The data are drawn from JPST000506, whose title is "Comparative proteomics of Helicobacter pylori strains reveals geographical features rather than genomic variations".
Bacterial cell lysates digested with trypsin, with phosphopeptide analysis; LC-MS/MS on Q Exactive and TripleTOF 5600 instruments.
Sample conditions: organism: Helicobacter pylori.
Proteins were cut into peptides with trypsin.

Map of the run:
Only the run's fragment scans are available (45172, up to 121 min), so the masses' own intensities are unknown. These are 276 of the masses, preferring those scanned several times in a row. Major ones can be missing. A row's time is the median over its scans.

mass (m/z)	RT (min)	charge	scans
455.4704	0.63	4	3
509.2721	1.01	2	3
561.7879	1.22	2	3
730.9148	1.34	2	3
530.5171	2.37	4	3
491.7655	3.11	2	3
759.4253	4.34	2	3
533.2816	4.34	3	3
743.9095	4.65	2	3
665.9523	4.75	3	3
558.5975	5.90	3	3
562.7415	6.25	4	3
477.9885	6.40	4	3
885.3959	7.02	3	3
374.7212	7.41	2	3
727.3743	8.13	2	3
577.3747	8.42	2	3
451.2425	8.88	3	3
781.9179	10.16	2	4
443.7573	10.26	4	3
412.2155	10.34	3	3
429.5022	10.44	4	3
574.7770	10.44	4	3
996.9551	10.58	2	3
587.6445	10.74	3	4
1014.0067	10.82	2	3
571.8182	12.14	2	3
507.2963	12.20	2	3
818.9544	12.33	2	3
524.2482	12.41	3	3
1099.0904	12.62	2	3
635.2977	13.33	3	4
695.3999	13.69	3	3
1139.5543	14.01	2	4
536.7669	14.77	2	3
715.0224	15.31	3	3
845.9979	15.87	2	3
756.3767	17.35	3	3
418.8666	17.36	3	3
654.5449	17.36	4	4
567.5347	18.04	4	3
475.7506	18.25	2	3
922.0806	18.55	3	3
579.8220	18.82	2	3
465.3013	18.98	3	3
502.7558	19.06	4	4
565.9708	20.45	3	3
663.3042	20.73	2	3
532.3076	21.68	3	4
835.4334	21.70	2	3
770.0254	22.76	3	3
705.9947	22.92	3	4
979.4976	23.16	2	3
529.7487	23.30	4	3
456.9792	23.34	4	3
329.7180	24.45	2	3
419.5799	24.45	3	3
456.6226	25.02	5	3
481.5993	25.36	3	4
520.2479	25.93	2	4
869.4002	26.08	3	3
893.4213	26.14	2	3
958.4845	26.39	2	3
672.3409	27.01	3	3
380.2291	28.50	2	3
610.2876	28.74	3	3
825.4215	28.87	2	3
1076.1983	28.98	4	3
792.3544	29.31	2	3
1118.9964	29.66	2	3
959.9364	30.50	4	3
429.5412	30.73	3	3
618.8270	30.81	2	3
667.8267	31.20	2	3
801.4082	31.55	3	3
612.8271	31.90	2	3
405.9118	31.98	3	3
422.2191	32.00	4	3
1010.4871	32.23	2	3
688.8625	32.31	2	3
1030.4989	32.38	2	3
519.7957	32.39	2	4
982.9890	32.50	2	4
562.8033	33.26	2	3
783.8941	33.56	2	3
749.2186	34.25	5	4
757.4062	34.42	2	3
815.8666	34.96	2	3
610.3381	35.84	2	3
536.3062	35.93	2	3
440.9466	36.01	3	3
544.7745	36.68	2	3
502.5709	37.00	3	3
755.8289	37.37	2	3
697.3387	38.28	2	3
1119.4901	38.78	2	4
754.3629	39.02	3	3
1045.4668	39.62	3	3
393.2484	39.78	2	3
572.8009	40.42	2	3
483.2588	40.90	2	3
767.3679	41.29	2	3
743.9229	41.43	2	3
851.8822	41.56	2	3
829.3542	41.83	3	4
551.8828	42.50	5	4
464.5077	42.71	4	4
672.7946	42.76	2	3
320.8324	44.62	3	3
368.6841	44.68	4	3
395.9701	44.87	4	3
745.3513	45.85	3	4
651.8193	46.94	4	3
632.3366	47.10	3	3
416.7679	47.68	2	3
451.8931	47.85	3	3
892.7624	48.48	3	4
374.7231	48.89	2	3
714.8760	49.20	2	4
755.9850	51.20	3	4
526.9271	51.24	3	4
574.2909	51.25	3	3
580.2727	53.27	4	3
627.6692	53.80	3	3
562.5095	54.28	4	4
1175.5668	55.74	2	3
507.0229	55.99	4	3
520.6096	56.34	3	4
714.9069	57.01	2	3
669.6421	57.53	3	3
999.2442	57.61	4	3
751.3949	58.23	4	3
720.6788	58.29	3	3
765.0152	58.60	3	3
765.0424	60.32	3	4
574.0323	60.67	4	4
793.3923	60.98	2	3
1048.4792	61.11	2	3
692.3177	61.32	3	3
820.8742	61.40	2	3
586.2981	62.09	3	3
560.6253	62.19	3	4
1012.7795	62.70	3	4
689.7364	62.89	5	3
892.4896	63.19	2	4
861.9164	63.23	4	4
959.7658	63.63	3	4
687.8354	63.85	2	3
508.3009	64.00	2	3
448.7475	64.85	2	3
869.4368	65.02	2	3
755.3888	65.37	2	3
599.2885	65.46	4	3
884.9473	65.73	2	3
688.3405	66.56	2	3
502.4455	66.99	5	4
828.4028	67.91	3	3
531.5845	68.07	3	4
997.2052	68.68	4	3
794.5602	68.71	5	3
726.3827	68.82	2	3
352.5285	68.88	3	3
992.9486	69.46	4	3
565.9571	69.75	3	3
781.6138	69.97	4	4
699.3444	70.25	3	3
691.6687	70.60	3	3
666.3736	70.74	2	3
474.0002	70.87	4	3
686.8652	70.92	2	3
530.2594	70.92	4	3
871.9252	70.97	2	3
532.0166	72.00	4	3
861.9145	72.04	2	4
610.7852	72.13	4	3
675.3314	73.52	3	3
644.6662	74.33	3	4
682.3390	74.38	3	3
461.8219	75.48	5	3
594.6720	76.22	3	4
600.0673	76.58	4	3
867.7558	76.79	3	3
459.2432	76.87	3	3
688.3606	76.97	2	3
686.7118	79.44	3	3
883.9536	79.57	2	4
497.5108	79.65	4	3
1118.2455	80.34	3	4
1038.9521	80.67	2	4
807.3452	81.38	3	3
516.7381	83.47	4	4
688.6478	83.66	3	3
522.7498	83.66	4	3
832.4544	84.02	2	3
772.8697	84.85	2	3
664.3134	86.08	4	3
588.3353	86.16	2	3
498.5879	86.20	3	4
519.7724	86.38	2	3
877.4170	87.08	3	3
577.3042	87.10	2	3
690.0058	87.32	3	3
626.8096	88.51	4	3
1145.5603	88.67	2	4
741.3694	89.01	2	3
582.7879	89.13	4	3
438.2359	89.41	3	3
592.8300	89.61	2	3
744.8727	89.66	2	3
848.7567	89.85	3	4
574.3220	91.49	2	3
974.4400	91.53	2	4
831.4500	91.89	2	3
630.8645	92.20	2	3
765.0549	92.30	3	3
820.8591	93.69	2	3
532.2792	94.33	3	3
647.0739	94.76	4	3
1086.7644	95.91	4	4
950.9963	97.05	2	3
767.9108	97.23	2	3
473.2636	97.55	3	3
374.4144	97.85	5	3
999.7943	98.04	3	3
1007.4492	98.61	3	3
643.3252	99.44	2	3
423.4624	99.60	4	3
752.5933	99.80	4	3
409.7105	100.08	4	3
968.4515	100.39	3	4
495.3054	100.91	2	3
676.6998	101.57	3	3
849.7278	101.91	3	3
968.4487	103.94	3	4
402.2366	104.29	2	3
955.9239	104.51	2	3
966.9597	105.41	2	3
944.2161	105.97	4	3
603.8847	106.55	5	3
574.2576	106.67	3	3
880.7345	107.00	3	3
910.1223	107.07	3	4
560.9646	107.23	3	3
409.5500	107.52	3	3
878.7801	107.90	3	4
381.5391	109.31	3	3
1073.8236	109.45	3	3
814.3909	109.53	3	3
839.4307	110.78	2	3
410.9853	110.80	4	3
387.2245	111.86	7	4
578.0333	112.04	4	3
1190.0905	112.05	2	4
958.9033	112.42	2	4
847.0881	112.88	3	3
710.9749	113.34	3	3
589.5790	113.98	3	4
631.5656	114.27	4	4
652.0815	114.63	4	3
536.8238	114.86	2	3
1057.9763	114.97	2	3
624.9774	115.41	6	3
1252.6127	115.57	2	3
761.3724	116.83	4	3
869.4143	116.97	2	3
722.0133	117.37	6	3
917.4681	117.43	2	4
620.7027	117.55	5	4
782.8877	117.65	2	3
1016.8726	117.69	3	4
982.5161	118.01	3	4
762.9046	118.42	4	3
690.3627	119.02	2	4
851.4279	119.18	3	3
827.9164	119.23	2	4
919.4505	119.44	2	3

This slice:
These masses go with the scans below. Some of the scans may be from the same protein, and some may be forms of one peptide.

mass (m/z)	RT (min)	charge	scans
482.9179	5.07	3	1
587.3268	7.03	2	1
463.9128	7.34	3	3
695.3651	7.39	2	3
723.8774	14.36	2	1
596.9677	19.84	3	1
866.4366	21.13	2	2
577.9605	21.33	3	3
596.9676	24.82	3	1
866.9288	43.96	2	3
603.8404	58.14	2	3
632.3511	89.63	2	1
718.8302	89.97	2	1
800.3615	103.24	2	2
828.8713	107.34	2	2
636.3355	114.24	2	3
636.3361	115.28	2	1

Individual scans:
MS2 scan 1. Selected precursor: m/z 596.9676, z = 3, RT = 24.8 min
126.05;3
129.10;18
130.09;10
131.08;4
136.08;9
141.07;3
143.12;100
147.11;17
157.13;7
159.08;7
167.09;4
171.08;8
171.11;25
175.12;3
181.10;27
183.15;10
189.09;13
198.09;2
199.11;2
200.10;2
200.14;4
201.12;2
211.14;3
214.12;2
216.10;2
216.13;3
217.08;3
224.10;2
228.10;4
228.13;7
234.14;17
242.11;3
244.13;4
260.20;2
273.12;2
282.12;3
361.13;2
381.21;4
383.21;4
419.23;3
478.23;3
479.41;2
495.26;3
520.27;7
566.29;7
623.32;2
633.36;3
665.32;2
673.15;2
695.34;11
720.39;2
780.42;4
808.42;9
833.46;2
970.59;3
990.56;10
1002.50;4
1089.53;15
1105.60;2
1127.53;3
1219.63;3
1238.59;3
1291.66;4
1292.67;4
Top candidate: GLGTTNGVSH(cam)LEANFSK - strong, 90%
Protein: Cag pathogenicity island protein (cagA, Q9RF16)
Identified fragments: 147.11 = y1 +K, 234.14 = y2 +S, 381.21 = y3 +F, 495.26 = y4 +N, 566.29 = y5 +A, 695.34 = y6 +E, 808.42 = y7 +L, 1002.50 = y8 +H(cam), 1089.53 = y9 +S, 623.32 = y11^2+ +GV, 171.11 = b2 +GL, 228.13 = b3 +G, 129.10 = y1-H2O, 130.09 = y1-NH3, 216.13 = y2-H2O, 478.23 = y4-NH3, 143.12 = a2, 200.14 = a3, 131.08 = int GT-CO, 141.07 = int GT-H2O, 159.08 = int GT, 198.09 = int TN-H2O, 216.10 = int TN, 244.13 = int GVS, 273.12 = int TNG, 282.12 = int SH(cam)

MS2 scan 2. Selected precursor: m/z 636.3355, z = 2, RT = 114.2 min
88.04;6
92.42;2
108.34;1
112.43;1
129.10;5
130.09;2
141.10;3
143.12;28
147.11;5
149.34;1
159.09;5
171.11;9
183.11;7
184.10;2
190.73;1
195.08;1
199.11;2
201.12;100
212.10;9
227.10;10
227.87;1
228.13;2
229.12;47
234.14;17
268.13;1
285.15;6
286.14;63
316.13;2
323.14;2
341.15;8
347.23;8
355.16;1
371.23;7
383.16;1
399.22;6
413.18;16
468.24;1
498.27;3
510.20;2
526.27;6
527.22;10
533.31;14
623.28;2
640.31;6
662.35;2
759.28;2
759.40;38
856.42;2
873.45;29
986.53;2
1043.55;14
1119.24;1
Top candidate: DLGINPEWISK - very strong, 99%
Protein: Cag pathogenicity island protein (cagA, Q9RF16)
Identified fragments: 147.11 = y1 +K, 234.14 = y2 +S, 347.23 = y3 +I, 533.31 = y4 +W, 662.35 = y5 +E, 759.40 = y6 +P, 873.45 = y7 +N, 986.53 = y8 +I, 1043.55 = y9 +G, 229.12 = b2 +DL, 286.14 = b3 +G, 399.22 = b4 +I, 129.10 = y1-H2O, 130.09 = y1-NH3, 856.42 = y7-NH3, 268.13 = b3-H2O, 88.04 = a1, 201.12 = a2, 371.23 = a4, 143.12 = int LG-CO, 171.11 = int LG, 199.11 = int PE-CO, 212.10 = int NP, 227.10 = int PE, 228.13 = int IN, 285.15 = int GIN, 316.13 = int EW, 323.14 = int NPE-H2O, 341.15 = int NPE, 413.18 = int PEW, 526.27 = int PEWI, 527.22 = int NPEW, 159.09 = immonium W

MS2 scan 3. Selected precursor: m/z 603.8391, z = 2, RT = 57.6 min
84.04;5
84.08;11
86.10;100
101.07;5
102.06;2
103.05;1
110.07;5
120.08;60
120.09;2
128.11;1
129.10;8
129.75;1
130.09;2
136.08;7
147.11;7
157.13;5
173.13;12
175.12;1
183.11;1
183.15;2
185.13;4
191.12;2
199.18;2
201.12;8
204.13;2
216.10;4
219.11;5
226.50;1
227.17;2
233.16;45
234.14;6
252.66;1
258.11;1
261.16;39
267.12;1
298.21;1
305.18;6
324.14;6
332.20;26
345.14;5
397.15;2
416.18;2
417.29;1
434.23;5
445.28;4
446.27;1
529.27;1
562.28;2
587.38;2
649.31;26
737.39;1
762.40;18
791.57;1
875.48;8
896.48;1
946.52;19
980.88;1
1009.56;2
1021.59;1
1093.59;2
Top candidate: IFALISQEASK - strong, 90%; else IFALINTEASK - very weak, 5%
Protein: Cag pathogenicity island protein (cagA, Q9RF16)
Identified fragments for the first candidate: 147.11 = y1 +K, 234.14 = y2 +S, 305.18 = y3 +A, 434.23 = y4 +E, 562.28 = y5 +Q, 649.31 = y6 +S, 762.40 = y7 +I, 875.48 = y8 +L, 946.52 = y9 +A, 1093.59 = y10 +F, 261.16 = b2 +IF, 332.20 = b3 +A, 445.28 = b4 +L, 129.10 = y1-H2O, 130.09 = y1-NH3, 233.16 = a2, 417.29 = a4, 157.13 = int AL-CO, 173.13 = int IS-CO, 183.11 = int IS-H2O, 185.13 = int AL, 191.12 = int FA-CO, 199.18 = int LI-CO, 201.12 = int IS, 216.10 = int SQ, 219.11 = int FA, 227.17 = int LI, 258.11 = int QE, 298.21 = int ALI, 345.14 = int SQE, 416.18 = int SQEA, 84.04 = immonium E-H2O, 84.08 = immonium K-NH3, 86.10 = immonium L/I, 101.07 = immonium Q, 102.06 = immonium E, 120.08 = immonium F

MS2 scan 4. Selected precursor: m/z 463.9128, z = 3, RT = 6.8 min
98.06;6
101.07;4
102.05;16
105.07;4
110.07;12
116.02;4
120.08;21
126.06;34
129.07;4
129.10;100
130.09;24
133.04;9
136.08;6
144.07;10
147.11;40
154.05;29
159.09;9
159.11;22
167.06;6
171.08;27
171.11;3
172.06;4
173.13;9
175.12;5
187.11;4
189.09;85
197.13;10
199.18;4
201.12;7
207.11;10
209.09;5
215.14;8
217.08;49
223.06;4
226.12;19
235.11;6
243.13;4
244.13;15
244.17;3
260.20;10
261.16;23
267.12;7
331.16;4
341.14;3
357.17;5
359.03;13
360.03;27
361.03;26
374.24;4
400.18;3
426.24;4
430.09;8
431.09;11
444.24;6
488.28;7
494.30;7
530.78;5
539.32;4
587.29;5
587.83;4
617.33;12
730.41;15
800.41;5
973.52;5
Top candidate: SELSDKLENINK - very strong, 99%
Protein: Cag pathogenicity island protein (cagA, Q9RF16)
Identified fragments: 147.11 = y1 +K, 261.16 = y2 +N, 374.24 = y3 +I, 488.28 = y4 +N, 617.33 = y5 +E, 730.41 = y6 +L, 973.52 = y8 +DK, 530.78 = y9^2+ +S, 217.08 = b2 +SE, 129.10 = y1-H2O, 130.09 = y1-NH3, 244.13 = y2-NH3, 189.09 = a2, 331.16 = int SDK, 357.17 = int LEN, 444.24 = int LSDK, 102.05 = immonium E

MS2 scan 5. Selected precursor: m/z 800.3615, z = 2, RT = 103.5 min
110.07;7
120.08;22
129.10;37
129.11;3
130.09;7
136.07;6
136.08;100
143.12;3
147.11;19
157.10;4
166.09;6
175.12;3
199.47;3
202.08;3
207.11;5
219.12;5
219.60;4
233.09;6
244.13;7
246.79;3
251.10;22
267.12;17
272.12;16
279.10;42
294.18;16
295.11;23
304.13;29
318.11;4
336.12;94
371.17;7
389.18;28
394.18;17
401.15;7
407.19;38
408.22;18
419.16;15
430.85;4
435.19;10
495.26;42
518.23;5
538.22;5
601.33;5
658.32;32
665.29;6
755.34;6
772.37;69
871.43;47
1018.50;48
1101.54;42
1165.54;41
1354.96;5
Top candidate: YDGVM(ox)FVNYSNFK - very strong, 99%
Protein: Cag pathogenicity island protein (cagA, Q9RF16)
Identified fragments: 147.11 = y1 +K, 294.18 = y2 +F, 408.22 = y3 +N, 495.26 = y4 +S, 658.32 = y5 +Y, 772.37 = y6 +N, 871.43 = y7 +V, 1018.50 = y8 +F, 1165.54 = y9 +M(ox), 279.10 = b2 +YD, 336.12 = b3 +G, 435.19 = b4 +V, 129.10 = y1-H2O, 130.09 = y1-NH3, 755.34 = y6-NH3, 1101.54 = y9-CH4SO, 318.11 = b3-H2O, 251.10 = a2, 407.19 = a4, 157.10 = int GV, 202.08 = int SN, 267.12 = int M(ox)F-CO, 272.12 = int DGV, 295.11 = int M(ox)F, 304.13 = int GVM(ox), 394.18 = int VM(ox)F, 419.16 = int DGVM(ox), 120.08 = immonium F, 136.08 = immonium Y

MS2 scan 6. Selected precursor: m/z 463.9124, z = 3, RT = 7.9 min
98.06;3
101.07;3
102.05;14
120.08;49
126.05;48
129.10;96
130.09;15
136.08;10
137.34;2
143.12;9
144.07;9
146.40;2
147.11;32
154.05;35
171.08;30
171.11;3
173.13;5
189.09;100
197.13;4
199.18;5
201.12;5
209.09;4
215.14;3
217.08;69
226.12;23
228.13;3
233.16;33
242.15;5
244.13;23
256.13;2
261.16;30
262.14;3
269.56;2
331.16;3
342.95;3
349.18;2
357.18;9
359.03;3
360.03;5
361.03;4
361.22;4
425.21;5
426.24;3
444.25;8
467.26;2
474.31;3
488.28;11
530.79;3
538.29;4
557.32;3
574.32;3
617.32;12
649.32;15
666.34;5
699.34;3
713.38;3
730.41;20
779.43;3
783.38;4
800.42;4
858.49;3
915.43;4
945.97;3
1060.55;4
Same precursor as scan 4. The peaks in common include that scan's b2, y1, y2, y4, y5, y6 and y9^2+.
Top candidate: SELSDKLENINK - very strong, 99%
Protein: Cag pathogenicity island protein (cagA, Q9RF16)
Identified fragments: 147.11 = y1 +K, 261.16 = y2 +N, 488.28 = y4 +NI, 617.32 = y5 +E, 730.41 = y6 +L, 858.49 = y7 +K, 1060.55 = y9 +SD, 530.79 = y9^2+, 217.08 = b2 +SE, 129.10 = y1-H2O, 130.09 = y1-NH3, 244.13 = y2-NH3, 713.38 = y6-NH3, 189.09 = a2, 331.16 = int SDK, 357.18 = int LEN, 444.25 = int LSDK, 102.05 = immonium E

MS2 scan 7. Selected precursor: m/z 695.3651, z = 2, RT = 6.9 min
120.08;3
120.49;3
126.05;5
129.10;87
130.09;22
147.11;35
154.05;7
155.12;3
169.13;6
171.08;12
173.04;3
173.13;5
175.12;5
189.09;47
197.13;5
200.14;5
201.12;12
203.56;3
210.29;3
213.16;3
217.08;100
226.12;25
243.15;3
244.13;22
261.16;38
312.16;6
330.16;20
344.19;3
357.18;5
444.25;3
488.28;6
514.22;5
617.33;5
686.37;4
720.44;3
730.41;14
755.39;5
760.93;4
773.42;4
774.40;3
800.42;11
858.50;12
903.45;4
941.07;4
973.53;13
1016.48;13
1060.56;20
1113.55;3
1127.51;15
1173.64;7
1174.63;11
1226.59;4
The same neutral mass as scan 6, in a different charge state. Recurring here: scan 6's b2, y1, y2, y4, y5, y6, y7 and y9.
Top candidate: SELSDKLENINK - very strong, 99%
Protein: Cag pathogenicity island protein (cagA, Q9RF16)
Identified fragments: 147.11 = y1 +K, 261.16 = y2 +N, 488.28 = y4 +NI, 617.33 = y5 +E, 730.41 = y6 +L, 858.50 = y7 +K, 973.53 = y8 +D, 1060.56 = y9 +S, 1173.64 = y10 +L, 217.08 = b2 +SE, 330.16 = b3 +L, 1016.48 = b9, 129.10 = y1-H2O, 130.09 = y1-NH3, 243.15 = y2-H2O, 244.13 = y2-NH3, 312.16 = b3-H2O, 514.22 = b5-H2O, 755.39 = b7-H2O, 1226.59 = b11-NH3, 189.09 = a2, 173.13 = int LS-CO, 201.12 = int LS, 357.18 = int LEN, 444.25 = int LSDK

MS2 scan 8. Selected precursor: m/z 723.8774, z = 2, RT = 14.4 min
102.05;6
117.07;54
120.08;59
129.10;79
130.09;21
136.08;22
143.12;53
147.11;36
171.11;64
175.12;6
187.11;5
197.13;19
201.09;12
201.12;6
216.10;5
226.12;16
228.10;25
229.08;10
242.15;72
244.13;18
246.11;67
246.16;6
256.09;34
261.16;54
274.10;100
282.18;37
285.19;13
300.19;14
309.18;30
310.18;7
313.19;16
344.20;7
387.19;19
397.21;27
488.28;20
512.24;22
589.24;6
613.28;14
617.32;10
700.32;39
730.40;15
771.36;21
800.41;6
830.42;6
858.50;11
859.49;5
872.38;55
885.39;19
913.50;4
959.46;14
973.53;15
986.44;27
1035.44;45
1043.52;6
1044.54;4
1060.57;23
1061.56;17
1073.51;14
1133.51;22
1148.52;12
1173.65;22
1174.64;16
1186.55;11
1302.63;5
Compared with scan 4, the neutral mass is about 57.02 Da heavier. The peaks in common include that scan's y1, y2, y4, y5, y6 and y8. Moved by the same mass: that scan's b2 to 274.10.
Top candidate: (cam)-SELSDKLENINK - moderate, 65%; else SE(cam)LSDKLENINK - very weak, 5%
Protein: Cag pathogenicity island protein (cagA, Q9RF16), if the peptide is right
Identified fragments for the first candidate: 147.11 = y1 +K, 261.16 = y2 +N, 488.28 = y4 +NI, 617.32 = y5 +E, 730.40 = y6 +L, 858.50 = y7 +K, 973.53 = y8 +D, 1060.57 = y9 +S, 1173.65 = y10 +L, 274.10 = b2 +(cam)-SE, 387.19 = b3 +L, 589.24 = b5 +SD, 830.42 = b7 +KL, 959.46 = b8 +E, 1073.51 = b9 +N, 129.10 = y1-H2O, 130.09 = y1-NH3, 244.13 = y2-NH3, 1043.52 = y9-NH3, 256.09 = b2-H2O, 700.32 = b6-NH3, 117.07 = a1, 246.11 = a2, 102.05 = immonium E

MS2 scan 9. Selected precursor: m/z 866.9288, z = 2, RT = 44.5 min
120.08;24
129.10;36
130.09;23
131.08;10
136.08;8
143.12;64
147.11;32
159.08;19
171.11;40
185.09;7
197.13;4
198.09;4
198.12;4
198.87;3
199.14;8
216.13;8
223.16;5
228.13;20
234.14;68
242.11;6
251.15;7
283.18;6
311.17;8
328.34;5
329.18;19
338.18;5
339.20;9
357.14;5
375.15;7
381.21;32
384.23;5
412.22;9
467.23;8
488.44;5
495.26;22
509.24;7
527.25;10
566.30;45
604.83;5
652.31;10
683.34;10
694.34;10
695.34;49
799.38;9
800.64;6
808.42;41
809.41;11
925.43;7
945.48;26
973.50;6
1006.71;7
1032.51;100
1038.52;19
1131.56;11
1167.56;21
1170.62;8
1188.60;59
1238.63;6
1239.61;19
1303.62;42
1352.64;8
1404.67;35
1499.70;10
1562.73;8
Relative to scan 1, this peptide measures about 56.04 Da lighter. The peaks in common include that scan's b3, y1, y2, y3, y4, y5, y6 and y7.
Top candidate: GLGTTN(deam)GVSHLEANFSK - very strong, 99%
Protein: Cag pathogenicity island protein (cagA, Q9RF16)
Identified fragments: 147.11 = y1 +K, 234.14 = y2 +S, 381.21 = y3 +F, 495.26 = y4 +N, 566.30 = y5 +A, 695.34 = y6 +E, 808.42 = y7 +L, 945.48 = y8 +H, 1032.51 = y9 +S, 1188.60 = y11 +GV, 1303.62 = y12 +N(deam), 652.31 = y12^2+, 1404.67 = y13 +T, 1562.73 = y15 +GT, 171.11 = b2 +GL, 228.13 = b3 +G, 329.18 = b4 +T, 925.43 = b10, 1038.52 = b11 +L, 1167.56 = b12 +E, 1352.64 = b14 +AN, 1499.70 = b15 +F, 129.10 = y1-H2O, 130.09 = y1-NH3, 216.13 = y2-H2O, 311.17 = b4-H2O, 412.22 = b5-H2O, 527.25 = b6-H2O, 683.34 = b8-H2O, 143.12 = a2, 131.08 = int GT-CO, 159.08 = int GT, 223.16 = int HL-CO, 251.15 = int HL, 338.18 = int SHL, 375.15 = int GTTN(deam), 467.23 = int SHLE, 120.08 = immonium F

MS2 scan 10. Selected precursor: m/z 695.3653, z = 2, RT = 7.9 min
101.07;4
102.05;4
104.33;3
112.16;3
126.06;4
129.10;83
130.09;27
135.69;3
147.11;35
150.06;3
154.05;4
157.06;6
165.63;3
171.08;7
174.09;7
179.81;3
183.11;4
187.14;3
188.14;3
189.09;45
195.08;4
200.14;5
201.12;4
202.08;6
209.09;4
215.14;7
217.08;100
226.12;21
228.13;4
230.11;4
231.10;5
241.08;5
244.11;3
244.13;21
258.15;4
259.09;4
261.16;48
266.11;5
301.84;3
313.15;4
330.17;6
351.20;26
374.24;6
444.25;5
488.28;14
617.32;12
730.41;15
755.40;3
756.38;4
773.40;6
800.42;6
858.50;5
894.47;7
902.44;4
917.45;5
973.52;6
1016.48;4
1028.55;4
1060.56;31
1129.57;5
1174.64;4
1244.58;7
The same precursor as scan 7. Shared peaks include that scan's y1, y2, y4, y5, y6, y7, y8 and y9.
Top candidate: SELSDKLENINK - very strong, 99%
Protein: Cag pathogenicity island protein (cagA, Q9RF16)
Identified fragments: 147.11 = y1 +K, 261.16 = y2 +N, 374.24 = y3 +I, 488.28 = y4 +N, 617.32 = y5 +E, 730.41 = y6 +L, 858.50 = y7 +K, 973.52 = y8 +D, 1060.56 = y9 +S, 217.08 = b2 +SE, 330.17 = b3 +L, 773.40 = b7, 902.44 = b8 +E, 1016.48 = b9 +N, 1129.57 = b10 +I, 129.10 = y1-H2O, 130.09 = y1-NH3, 244.13 = y2-NH3, 755.40 = b7-H2O, 756.38 = b7-NH3, 189.09 = a2, 183.11 = int LS-H2O, 200.14 = int NI-CO, 201.12 = int LS, 228.13 = int NI, 102.05 = immonium E

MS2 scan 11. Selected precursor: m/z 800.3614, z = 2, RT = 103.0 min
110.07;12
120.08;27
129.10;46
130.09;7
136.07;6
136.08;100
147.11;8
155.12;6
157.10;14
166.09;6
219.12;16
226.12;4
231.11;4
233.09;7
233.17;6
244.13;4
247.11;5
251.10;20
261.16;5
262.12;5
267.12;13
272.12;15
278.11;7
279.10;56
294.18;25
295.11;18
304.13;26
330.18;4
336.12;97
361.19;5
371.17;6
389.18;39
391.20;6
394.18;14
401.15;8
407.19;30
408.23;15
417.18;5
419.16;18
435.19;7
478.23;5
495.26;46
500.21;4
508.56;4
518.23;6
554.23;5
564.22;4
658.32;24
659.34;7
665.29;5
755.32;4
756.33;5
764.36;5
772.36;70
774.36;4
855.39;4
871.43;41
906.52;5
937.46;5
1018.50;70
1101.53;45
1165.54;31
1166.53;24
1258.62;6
Same precursor as scan 5. Recurring here: that scan's y2, y3, y4, y5, y6, y7, y8 and y9.
Top candidate: YDGVM(ox)FVNYSNFK - very strong, 99%
Protein: Cag pathogenicity island protein (cagA, Q9RF16)
Identified fragments: 147.11 = y1 +K, 294.18 = y2 +F, 408.23 = y3 +N, 495.26 = y4 +S, 658.32 = y5 +Y, 772.36 = y6 +N, 871.43 = y7 +V, 1018.50 = y8 +F, 1165.54 = y9 +M(ox), 279.10 = b2 +YD, 336.12 = b3 +G, 435.19 = b4 +V, 129.10 = y1-H2O, 130.09 = y1-NH3, 391.20 = y3-NH3, 478.23 = y4-NH3, 1101.53 = y9-CH4SO, 417.18 = b4-H2O, 518.23 = b5-CH4SO, 564.22 = b5-H2O, 665.29 = b6-CH4SO, 764.36 = b7-CH4SO, 251.10 = a2, 407.19 = a4, 157.10 = int GV, 219.12 = int VM(ox)-CO, 247.11 = int VM(ox), 262.12 = int NF, 267.12 = int M(ox)F-CO, 272.12 = int DGV, 278.11 = int NY, 295.11 = int M(ox)F, 304.13 = int GVM(ox), 361.19 = int FVN, 394.18 = int VM(ox)F, 419.16 = int DGVM(ox), 120.08 = immonium F, 136.08 = immonium Y

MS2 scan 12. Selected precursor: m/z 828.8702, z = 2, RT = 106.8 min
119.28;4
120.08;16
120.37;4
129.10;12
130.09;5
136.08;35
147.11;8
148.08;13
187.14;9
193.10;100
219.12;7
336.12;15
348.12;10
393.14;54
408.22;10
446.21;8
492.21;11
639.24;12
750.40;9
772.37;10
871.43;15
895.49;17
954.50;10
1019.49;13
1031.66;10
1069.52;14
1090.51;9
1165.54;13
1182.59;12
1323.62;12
Relative to scan 5, the neutral mass is about 57.02 Da heavier. The peaks in common include that scan's y1, y3, y6, y7 and y9. Moved by the same mass: scan 5's b2 to 336.12, b3 to 393.14, b4 to 492.21.
Top candidate: (cam)-YDGVM(ox)FVNYSNFK - moderate, 70%
Protein: Cag pathogenicity island protein (cagA, Q9RF16), if the peptide is right
Identified fragments: 147.11 = y1 +K, 408.22 = y3 +NF, 772.37 = y6 +NYS, 871.43 = y7 +V, 1165.54 = y9 +M(ox)F, 336.12 = b2 +(cam)-YD, 393.14 = b3 +G, 492.21 = b4 +V, 639.24 = b5 +M(ox), 129.10 = y1-H2O, 130.09 = y1-NH3, 193.10 = a1, 120.08 = immonium F, 136.08 = immonium Y

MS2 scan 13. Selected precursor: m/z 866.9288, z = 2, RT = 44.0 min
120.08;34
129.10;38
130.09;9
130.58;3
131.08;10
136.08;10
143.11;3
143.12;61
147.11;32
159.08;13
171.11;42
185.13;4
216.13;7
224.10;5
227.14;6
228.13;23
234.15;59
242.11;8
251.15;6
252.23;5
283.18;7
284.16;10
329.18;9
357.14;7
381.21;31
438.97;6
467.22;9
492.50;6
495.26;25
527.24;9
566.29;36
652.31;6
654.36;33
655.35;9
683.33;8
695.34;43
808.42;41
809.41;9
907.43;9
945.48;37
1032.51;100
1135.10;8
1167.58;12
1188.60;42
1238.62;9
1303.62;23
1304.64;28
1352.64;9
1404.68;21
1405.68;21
Same precursor as scan 9. Shared peaks include scan 9's y6, y7, y8, y9, y11, y12, y12^2+ and y13.
Top candidate: GLGTTN(deam)GVSHLEANFSK - very strong, 99%
Protein: Cag pathogenicity island protein (cagA, Q9RF16)
Identified fragments: 147.11 = y1 +K, 234.15 = y2 +S, 381.21 = y3 +F, 495.26 = y4 +N, 566.29 = y5 +A, 695.34 = y6 +E, 808.42 = y7 +L, 945.48 = y8 +H, 1032.51 = y9 +S, 1188.60 = y11 +GV, 1303.62 = y12 +N(deam), 652.31 = y12^2+, 1404.68 = y13 +T, 171.11 = b2 +GL, 228.13 = b3 +G, 329.18 = b4 +T, 1167.58 = b12, 1238.62 = b13 +A, 1352.64 = b14 +N, 129.10 = y1-H2O, 130.09 = y1-NH3, 216.13 = y2-H2O, 527.24 = b6-H2O, 683.33 = b8-H2O, 907.43 = b10-H2O, 143.12 = a2, 131.08 = int GT-CO, 159.08 = int GT, 467.22 = int SHLE, 120.08 = immonium F, 1405.68 = y13 isotope

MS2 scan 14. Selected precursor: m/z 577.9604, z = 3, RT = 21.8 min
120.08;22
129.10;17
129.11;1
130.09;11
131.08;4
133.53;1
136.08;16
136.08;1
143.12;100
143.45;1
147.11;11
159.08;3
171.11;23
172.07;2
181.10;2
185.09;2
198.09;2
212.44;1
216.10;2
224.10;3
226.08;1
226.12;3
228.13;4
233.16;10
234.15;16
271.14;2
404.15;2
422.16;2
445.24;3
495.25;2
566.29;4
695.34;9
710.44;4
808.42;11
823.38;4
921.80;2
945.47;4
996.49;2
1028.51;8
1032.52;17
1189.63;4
Against scan 1, this peptide measures about 57.02 Da lighter. The peaks in common include scan 1's b2, b3, y1, y2, y4, y5, y6 and y7. Moved by the same mass: that scan's y8 to 945.47, y9 to 1032.52.
Top candidate: GLGTTNGVSHLEANFSK - very strong, 99%
Protein: Cag pathogenicity island protein (cagA, Q9RF16)
Identified fragments: 147.11 = y1 +K, 234.15 = y2 +S, 495.25 = y4 +NF, 566.29 = y5 +A, 695.34 = y6 +E, 808.42 = y7 +L, 945.47 = y8 +H, 1032.52 = y9 +S, 171.11 = b2 +GL, 228.13 = b3 +G, 129.10 = y1-H2O, 130.09 = y1-NH3, 143.12 = a2, 131.08 = int GT-CO, 159.08 = int GT, 172.07 = int NG, 198.09 = int TN-H2O, 216.10 = int TN, 271.14 = int NGV, 120.08 = immonium F

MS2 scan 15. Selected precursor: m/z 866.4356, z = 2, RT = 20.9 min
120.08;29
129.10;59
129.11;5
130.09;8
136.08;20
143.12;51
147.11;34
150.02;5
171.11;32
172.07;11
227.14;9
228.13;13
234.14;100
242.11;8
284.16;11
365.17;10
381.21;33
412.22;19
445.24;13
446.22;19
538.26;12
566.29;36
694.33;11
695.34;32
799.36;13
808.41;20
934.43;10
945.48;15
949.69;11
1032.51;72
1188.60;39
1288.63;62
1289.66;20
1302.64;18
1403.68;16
The same neutral mass as scan 14, in a different charge state. Recurring here: that scan's b3, y1, y2, y5, y6, y7, y8 and y9.
Top candidate: GLGTTNGVSHLEANFSK - very strong, 99%
Protein: Cag pathogenicity island protein (cagA, Q9RF16)
Identified fragments: 147.11 = y1 +K, 234.14 = y2 +S, 381.21 = y3 +F, 566.29 = y5 +AN, 695.34 = y6 +E, 808.41 = y7 +L, 945.48 = y8 +H, 1032.51 = y9 +S, 1188.60 = y11 +GV, 1302.64 = y12 +N, 1403.68 = y13 +T, 171.11 = b2 +GL, 228.13 = b3 +G, 129.10 = y1-H2O, 130.09 = y1-NH3, 412.22 = b5-H2O, 143.12 = a2, 172.07 = int NG, 120.08 = immonium F

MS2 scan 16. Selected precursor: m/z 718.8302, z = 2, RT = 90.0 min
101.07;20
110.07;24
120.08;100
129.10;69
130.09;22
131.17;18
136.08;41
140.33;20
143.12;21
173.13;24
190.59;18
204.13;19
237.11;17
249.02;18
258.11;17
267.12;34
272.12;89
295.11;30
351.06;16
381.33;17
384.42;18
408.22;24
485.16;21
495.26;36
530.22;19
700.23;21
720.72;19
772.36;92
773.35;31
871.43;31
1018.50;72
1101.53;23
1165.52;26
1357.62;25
Relative to scan 11, this peptide measures about 163.06 Da lighter. Shared peaks include scan 11's y3, y4, y6, y7, y8 and y9. Shifted by that mass: that scan's b4 to 272.12 (b3 here).
Top candidate: DGVM(ox)FVNYSNFK - very strong, 99%
Protein: Cag pathogenicity island protein (cagA, Q9RF16)
Identified fragments: 408.22 = y3 +NFK, 495.26 = y4 +S, 772.36 = y6 +NY, 871.43 = y7 +V, 1018.50 = y8 +F, 1165.52 = y9 +M(ox), 272.12 = b3 +DGV, 129.10 = y1-H2O, 130.09 = y1-NH3, 1101.53 = y9-CH4SO, 267.12 = int M(ox)F-CO, 295.11 = int M(ox)F, 120.08 = immonium F, 136.08 = immonium Y

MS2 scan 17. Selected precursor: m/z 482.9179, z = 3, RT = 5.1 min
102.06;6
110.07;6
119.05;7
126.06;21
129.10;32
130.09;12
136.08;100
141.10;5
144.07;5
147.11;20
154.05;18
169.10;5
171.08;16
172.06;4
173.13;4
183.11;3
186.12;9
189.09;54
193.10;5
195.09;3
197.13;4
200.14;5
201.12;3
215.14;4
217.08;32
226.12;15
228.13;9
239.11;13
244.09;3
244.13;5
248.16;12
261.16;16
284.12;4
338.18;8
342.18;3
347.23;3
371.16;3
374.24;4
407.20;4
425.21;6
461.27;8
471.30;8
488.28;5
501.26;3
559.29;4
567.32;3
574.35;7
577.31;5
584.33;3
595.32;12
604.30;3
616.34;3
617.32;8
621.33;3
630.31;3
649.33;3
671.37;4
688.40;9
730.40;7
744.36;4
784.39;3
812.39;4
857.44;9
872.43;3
Top candidate: SELSDK(cam)LENINK - weak, 40%; else SELSD(cam)KLENINK - very weak, 30%
Protein: Cag pathogenicity island protein (cagA, Q9RF16), if the peptide is right
Identified fragments for the first candidate: 147.11 = y1 +K, 261.16 = y2 +N, 374.24 = y3 +I, 488.28 = y4 +N, 617.32 = y5 +E, 730.40 = y6 +L, 559.29 = y9^2+ +SDK(cam), 217.08 = b2 +SE, 129.10 = y1-H2O, 130.09 = y1-NH3, 244.13 = y2-NH3, 407.20 = b7-NH3^2+, 189.09 = a2, 342.18 = int NIN, 501.26 = int LSDK(cam), 102.06 = immonium E

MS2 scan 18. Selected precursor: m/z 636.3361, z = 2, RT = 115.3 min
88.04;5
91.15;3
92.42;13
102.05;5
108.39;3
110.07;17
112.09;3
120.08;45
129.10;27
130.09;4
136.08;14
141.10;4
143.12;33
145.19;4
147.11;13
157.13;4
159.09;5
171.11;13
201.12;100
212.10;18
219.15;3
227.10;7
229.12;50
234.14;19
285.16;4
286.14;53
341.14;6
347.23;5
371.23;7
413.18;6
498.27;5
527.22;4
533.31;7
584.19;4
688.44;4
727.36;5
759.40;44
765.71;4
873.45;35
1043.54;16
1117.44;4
The same precursor as scan 2. The peaks in common include that scan's b2, b3, y1, y2, y3, y4, y6 and y7.
Top candidate: DLGINPEWISK - very strong, 99%
Protein: Cag pathogenicity island protein (cagA, Q9RF16)
Identified fragments: 147.11 = y1 +K, 234.14 = y2 +S, 347.23 = y3 +I, 533.31 = y4 +W, 759.40 = y6 +PE, 873.45 = y7 +N, 229.12 = b2 +DL, 286.14 = b3 +G, 129.10 = y1-H2O, 130.09 = y1-NH3, 88.04 = a1, 201.12 = a2, 143.12 = int LG-CO, 171.11 = int LG, 212.10 = int NP, 227.10 = int PE, 285.16 = int GIN, 341.14 = int NPE, 413.18 = int PEW, 527.22 = int NPEW, 102.05 = immonium E, 159.09 = immonium W

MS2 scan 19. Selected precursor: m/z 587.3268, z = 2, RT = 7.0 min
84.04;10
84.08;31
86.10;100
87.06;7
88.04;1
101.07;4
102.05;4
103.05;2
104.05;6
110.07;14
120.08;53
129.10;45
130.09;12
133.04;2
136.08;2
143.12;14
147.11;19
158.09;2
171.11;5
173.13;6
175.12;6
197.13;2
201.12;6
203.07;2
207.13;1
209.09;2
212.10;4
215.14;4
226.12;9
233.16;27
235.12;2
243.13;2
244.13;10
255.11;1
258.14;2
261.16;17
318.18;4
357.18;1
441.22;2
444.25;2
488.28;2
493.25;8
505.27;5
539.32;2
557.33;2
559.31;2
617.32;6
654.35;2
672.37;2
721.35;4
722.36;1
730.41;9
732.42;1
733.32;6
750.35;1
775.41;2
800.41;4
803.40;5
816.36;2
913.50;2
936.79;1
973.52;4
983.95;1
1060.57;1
Top candidate: LSDKLENINK - weak, 50%; else LSDKIENINK - weak, 50%
Protein: Cag pathogenicity island protein (cagA, Q9RF16)
Identified fragments for the first candidate: 147.11 = y1 +K, 261.16 = y2 +N, 488.28 = y4 +NI, 617.32 = y5 +E, 730.41 = y6 +L, 973.52 = y8 +DK, 1060.57 = y9 +S, 201.12 = b2 +LS, 444.25 = b4 +DK, 557.33 = b5 +L, 800.41 = b7 +EN, 913.50 = b8 +I, 129.10 = y1-H2O, 130.09 = y1-NH3, 244.13 = y2-NH3, 539.32 = b5-H2O, 505.27 = b9-H2O^2+, 173.13 = a2, 357.18 = int LEN, 84.04 = immonium E-H2O, 84.08 = immonium K-NH3, 86.10 = immonium L/I, 87.06 = immonium N, 88.04 = immonium D, 102.05 = immonium E

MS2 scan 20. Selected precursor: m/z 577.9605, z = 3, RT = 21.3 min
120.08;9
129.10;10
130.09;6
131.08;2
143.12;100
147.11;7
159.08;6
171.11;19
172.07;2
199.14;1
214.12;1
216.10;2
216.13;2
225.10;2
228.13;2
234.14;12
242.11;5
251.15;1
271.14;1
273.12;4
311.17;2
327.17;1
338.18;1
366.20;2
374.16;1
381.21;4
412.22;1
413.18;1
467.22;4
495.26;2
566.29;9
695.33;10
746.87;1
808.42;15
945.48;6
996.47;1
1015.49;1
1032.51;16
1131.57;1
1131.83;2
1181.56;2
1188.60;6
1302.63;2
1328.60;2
The same precursor as scan 14. The peaks in common include scan 14's y1, y2, y4, y5, y6, y7, y8 and y9.
Top candidate: GLGTTNGVSHLEANFSK - very strong, 99%
Protein: Cag pathogenicity island protein (cagA, Q9RF16)
Identified fragments: 147.11 = y1 +K, 234.14 = y2 +S, 381.21 = y3 +F, 495.26 = y4 +N, 566.29 = y5 +A, 695.33 = y6 +E, 808.42 = y7 +L, 945.48 = y8 +H, 1032.51 = y9 +S, 1131.57 = y10 +V, 1188.60 = y11 +G, 171.11 = b2 +GL, 228.13 = b3 +G, 129.10 = y1-H2O, 130.09 = y1-NH3, 216.13 = y2-H2O, 1015.49 = y9-NH3, 311.17 = b4-H2O, 412.22 = b5-H2O, 143.12 = a2, 131.08 = int GT-CO, 159.08 = int GT, 172.07 = int NG, 216.10 = int TN, 225.10 = int SH, 251.15 = int HL, 271.14 = int NGV, 273.12 = int TNG, 338.18 = int SHL, 467.22 = int SHLE, 120.08 = immonium F

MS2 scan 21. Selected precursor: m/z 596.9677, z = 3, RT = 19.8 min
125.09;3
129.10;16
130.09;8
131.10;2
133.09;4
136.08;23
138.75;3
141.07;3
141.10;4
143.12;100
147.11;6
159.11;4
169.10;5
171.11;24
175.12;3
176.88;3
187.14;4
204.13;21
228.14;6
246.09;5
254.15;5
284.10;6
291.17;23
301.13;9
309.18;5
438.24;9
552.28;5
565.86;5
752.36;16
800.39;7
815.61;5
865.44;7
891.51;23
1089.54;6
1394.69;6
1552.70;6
Top candidate: unidentified

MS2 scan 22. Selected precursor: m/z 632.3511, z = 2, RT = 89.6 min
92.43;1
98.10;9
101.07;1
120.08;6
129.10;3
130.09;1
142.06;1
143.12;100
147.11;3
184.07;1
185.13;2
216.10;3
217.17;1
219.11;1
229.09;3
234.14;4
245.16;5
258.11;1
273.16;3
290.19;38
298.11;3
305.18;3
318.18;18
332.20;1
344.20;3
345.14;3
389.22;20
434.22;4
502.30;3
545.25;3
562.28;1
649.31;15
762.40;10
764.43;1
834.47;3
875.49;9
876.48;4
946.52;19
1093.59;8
Relative to scan 3, this peptide measures about 57.02 Da heavier. Recurring here: that scan's y3, y4, y5, y6, y7, y8, y9 and y10. Moved by the same mass: scan 3's b2 to 318.18, b3 to 389.22, b4 to 502.30.
Top candidate: (cam)-IFALISQEASK - strong, 85%
Protein: Cag pathogenicity island protein (cagA, Q9RF16)
Identified fragments: 147.11 = y1 +K, 234.14 = y2 +S, 305.18 = y3 +A, 434.22 = y4 +E, 562.28 = y5 +Q, 649.31 = y6 +S, 762.40 = y7 +I, 875.49 = y8 +L, 946.52 = y9 +A, 1093.59 = y10 +F, 318.18 = b2 +(cam)-IF, 389.22 = b3 +A, 502.30 = b4 +L, 129.10 = y1-H2O, 130.09 = y1-NH3, 545.25 = y5-NH3, 143.12 = a1, 290.19 = a2, 185.13 = int AL, 216.10 = int SQ, 219.11 = int FA, 258.11 = int QE, 332.20 = int FAL, 345.14 = int SQE, 101.07 = immonium Q, 120.08 = immonium F

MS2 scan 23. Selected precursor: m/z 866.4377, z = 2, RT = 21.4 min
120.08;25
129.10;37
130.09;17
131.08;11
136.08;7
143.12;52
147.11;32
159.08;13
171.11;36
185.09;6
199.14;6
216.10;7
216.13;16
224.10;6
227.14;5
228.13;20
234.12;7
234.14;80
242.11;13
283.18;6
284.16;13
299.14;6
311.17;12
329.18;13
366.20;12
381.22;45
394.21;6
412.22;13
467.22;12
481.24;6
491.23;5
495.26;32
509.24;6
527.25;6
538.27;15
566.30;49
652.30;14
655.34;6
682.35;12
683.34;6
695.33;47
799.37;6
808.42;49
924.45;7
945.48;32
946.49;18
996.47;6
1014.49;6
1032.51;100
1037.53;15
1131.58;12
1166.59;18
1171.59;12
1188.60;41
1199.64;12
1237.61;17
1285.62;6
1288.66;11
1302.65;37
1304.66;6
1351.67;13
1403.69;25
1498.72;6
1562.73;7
Same neutral mass as scan 20, at another charge and at about the same time. The peaks in common include scan 20's y4, y5, y6, y7, y8, y9, y10 and y11.
Top candidate: GLGTTNGVSHLEANFSK - very strong, 99%
Protein: Cag pathogenicity island protein (cagA, Q9RF16)
Identified fragments: 147.11 = y1 +K, 234.14 = y2 +S, 381.22 = y3 +F, 495.26 = y4 +N, 566.30 = y5 +A, 695.33 = y6 +E, 808.42 = y7 +L, 945.48 = y8 +H, 1032.51 = y9 +S, 1131.58 = y10 +V, 1188.60 = y11 +G, 1302.65 = y12 +N, 1403.69 = y13 +T, 171.11 = b2 +GL, 228.13 = b3 +G, 329.18 = b4 +T, 924.45 = b10, 1037.53 = b11 +L, 1166.59 = b12 +E, 1237.61 = b13 +A, 1351.67 = b14 +N, 1498.72 = b15 +F, 129.10 = y1-H2O, 130.09 = y1-NH3, 216.13 = y2-H2O, 1014.49 = y9-H2O, 1171.59 = y11-NH3, 1285.62 = y12-NH3, 311.17 = b4-H2O, 412.22 = b5-H2O, 527.25 = b6-NH3, 682.35 = b8-H2O, 683.34 = b8-NH3, 143.12 = a2, 131.08 = int GT-CO, 159.08 = int GT, 216.10 = int TN, 467.22 = int SHLE, 120.08 = immonium F

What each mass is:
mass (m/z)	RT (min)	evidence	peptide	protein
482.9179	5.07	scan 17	SELSDK(cam)LENINK (only a guess)	cagA, if the peptide is right
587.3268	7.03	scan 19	LSDKLENINK (I or L uncertain)	cagA
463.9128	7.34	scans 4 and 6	SELSDKLENINK	cagA
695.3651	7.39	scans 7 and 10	SELSDKLENINK	cagA
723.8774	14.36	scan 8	(cam)-SELSDKLENINK (uncertain)	cagA, if the peptide is right
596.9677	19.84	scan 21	unknown	-
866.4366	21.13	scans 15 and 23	GLGTTNGVSHLEANFSK	cagA
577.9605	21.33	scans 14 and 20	GLGTTNGVSHLEANFSK	cagA
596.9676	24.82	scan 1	GLGTTNGVSH(cam)LEANFSK	cagA
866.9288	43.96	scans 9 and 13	GLGTTN(deam)GVSHLEANFSK	cagA
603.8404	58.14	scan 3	IFALISQEASK	cagA
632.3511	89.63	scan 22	(cam)-IFALISQEASK	cagA
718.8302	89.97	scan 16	DGVM(ox)FVNYSNFK	cagA
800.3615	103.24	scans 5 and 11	YDGVM(ox)FVNYSNFK	cagA
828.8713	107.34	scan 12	(cam)-YDGVM(ox)FVNYSNFK (uncertain)	cagA, if the peptide is right
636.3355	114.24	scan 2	DLGINPEWISK	cagA
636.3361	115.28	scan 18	DLGINPEWISK	cagA

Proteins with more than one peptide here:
- Scans 1, 2, 3, 4, 5, 6, 7, 9, 10, 11, 13, 14, 15, 16, 18, 19, 20, 22 and 23: 7 peptides of Cag pathogenicity island protein (cagA, Q9RF16). These scans cover residues 496-508, 519-535, 656-666, 682-693 and 729-739 of its 1173 residues. Scans 8, 12 and 17 may belong here too.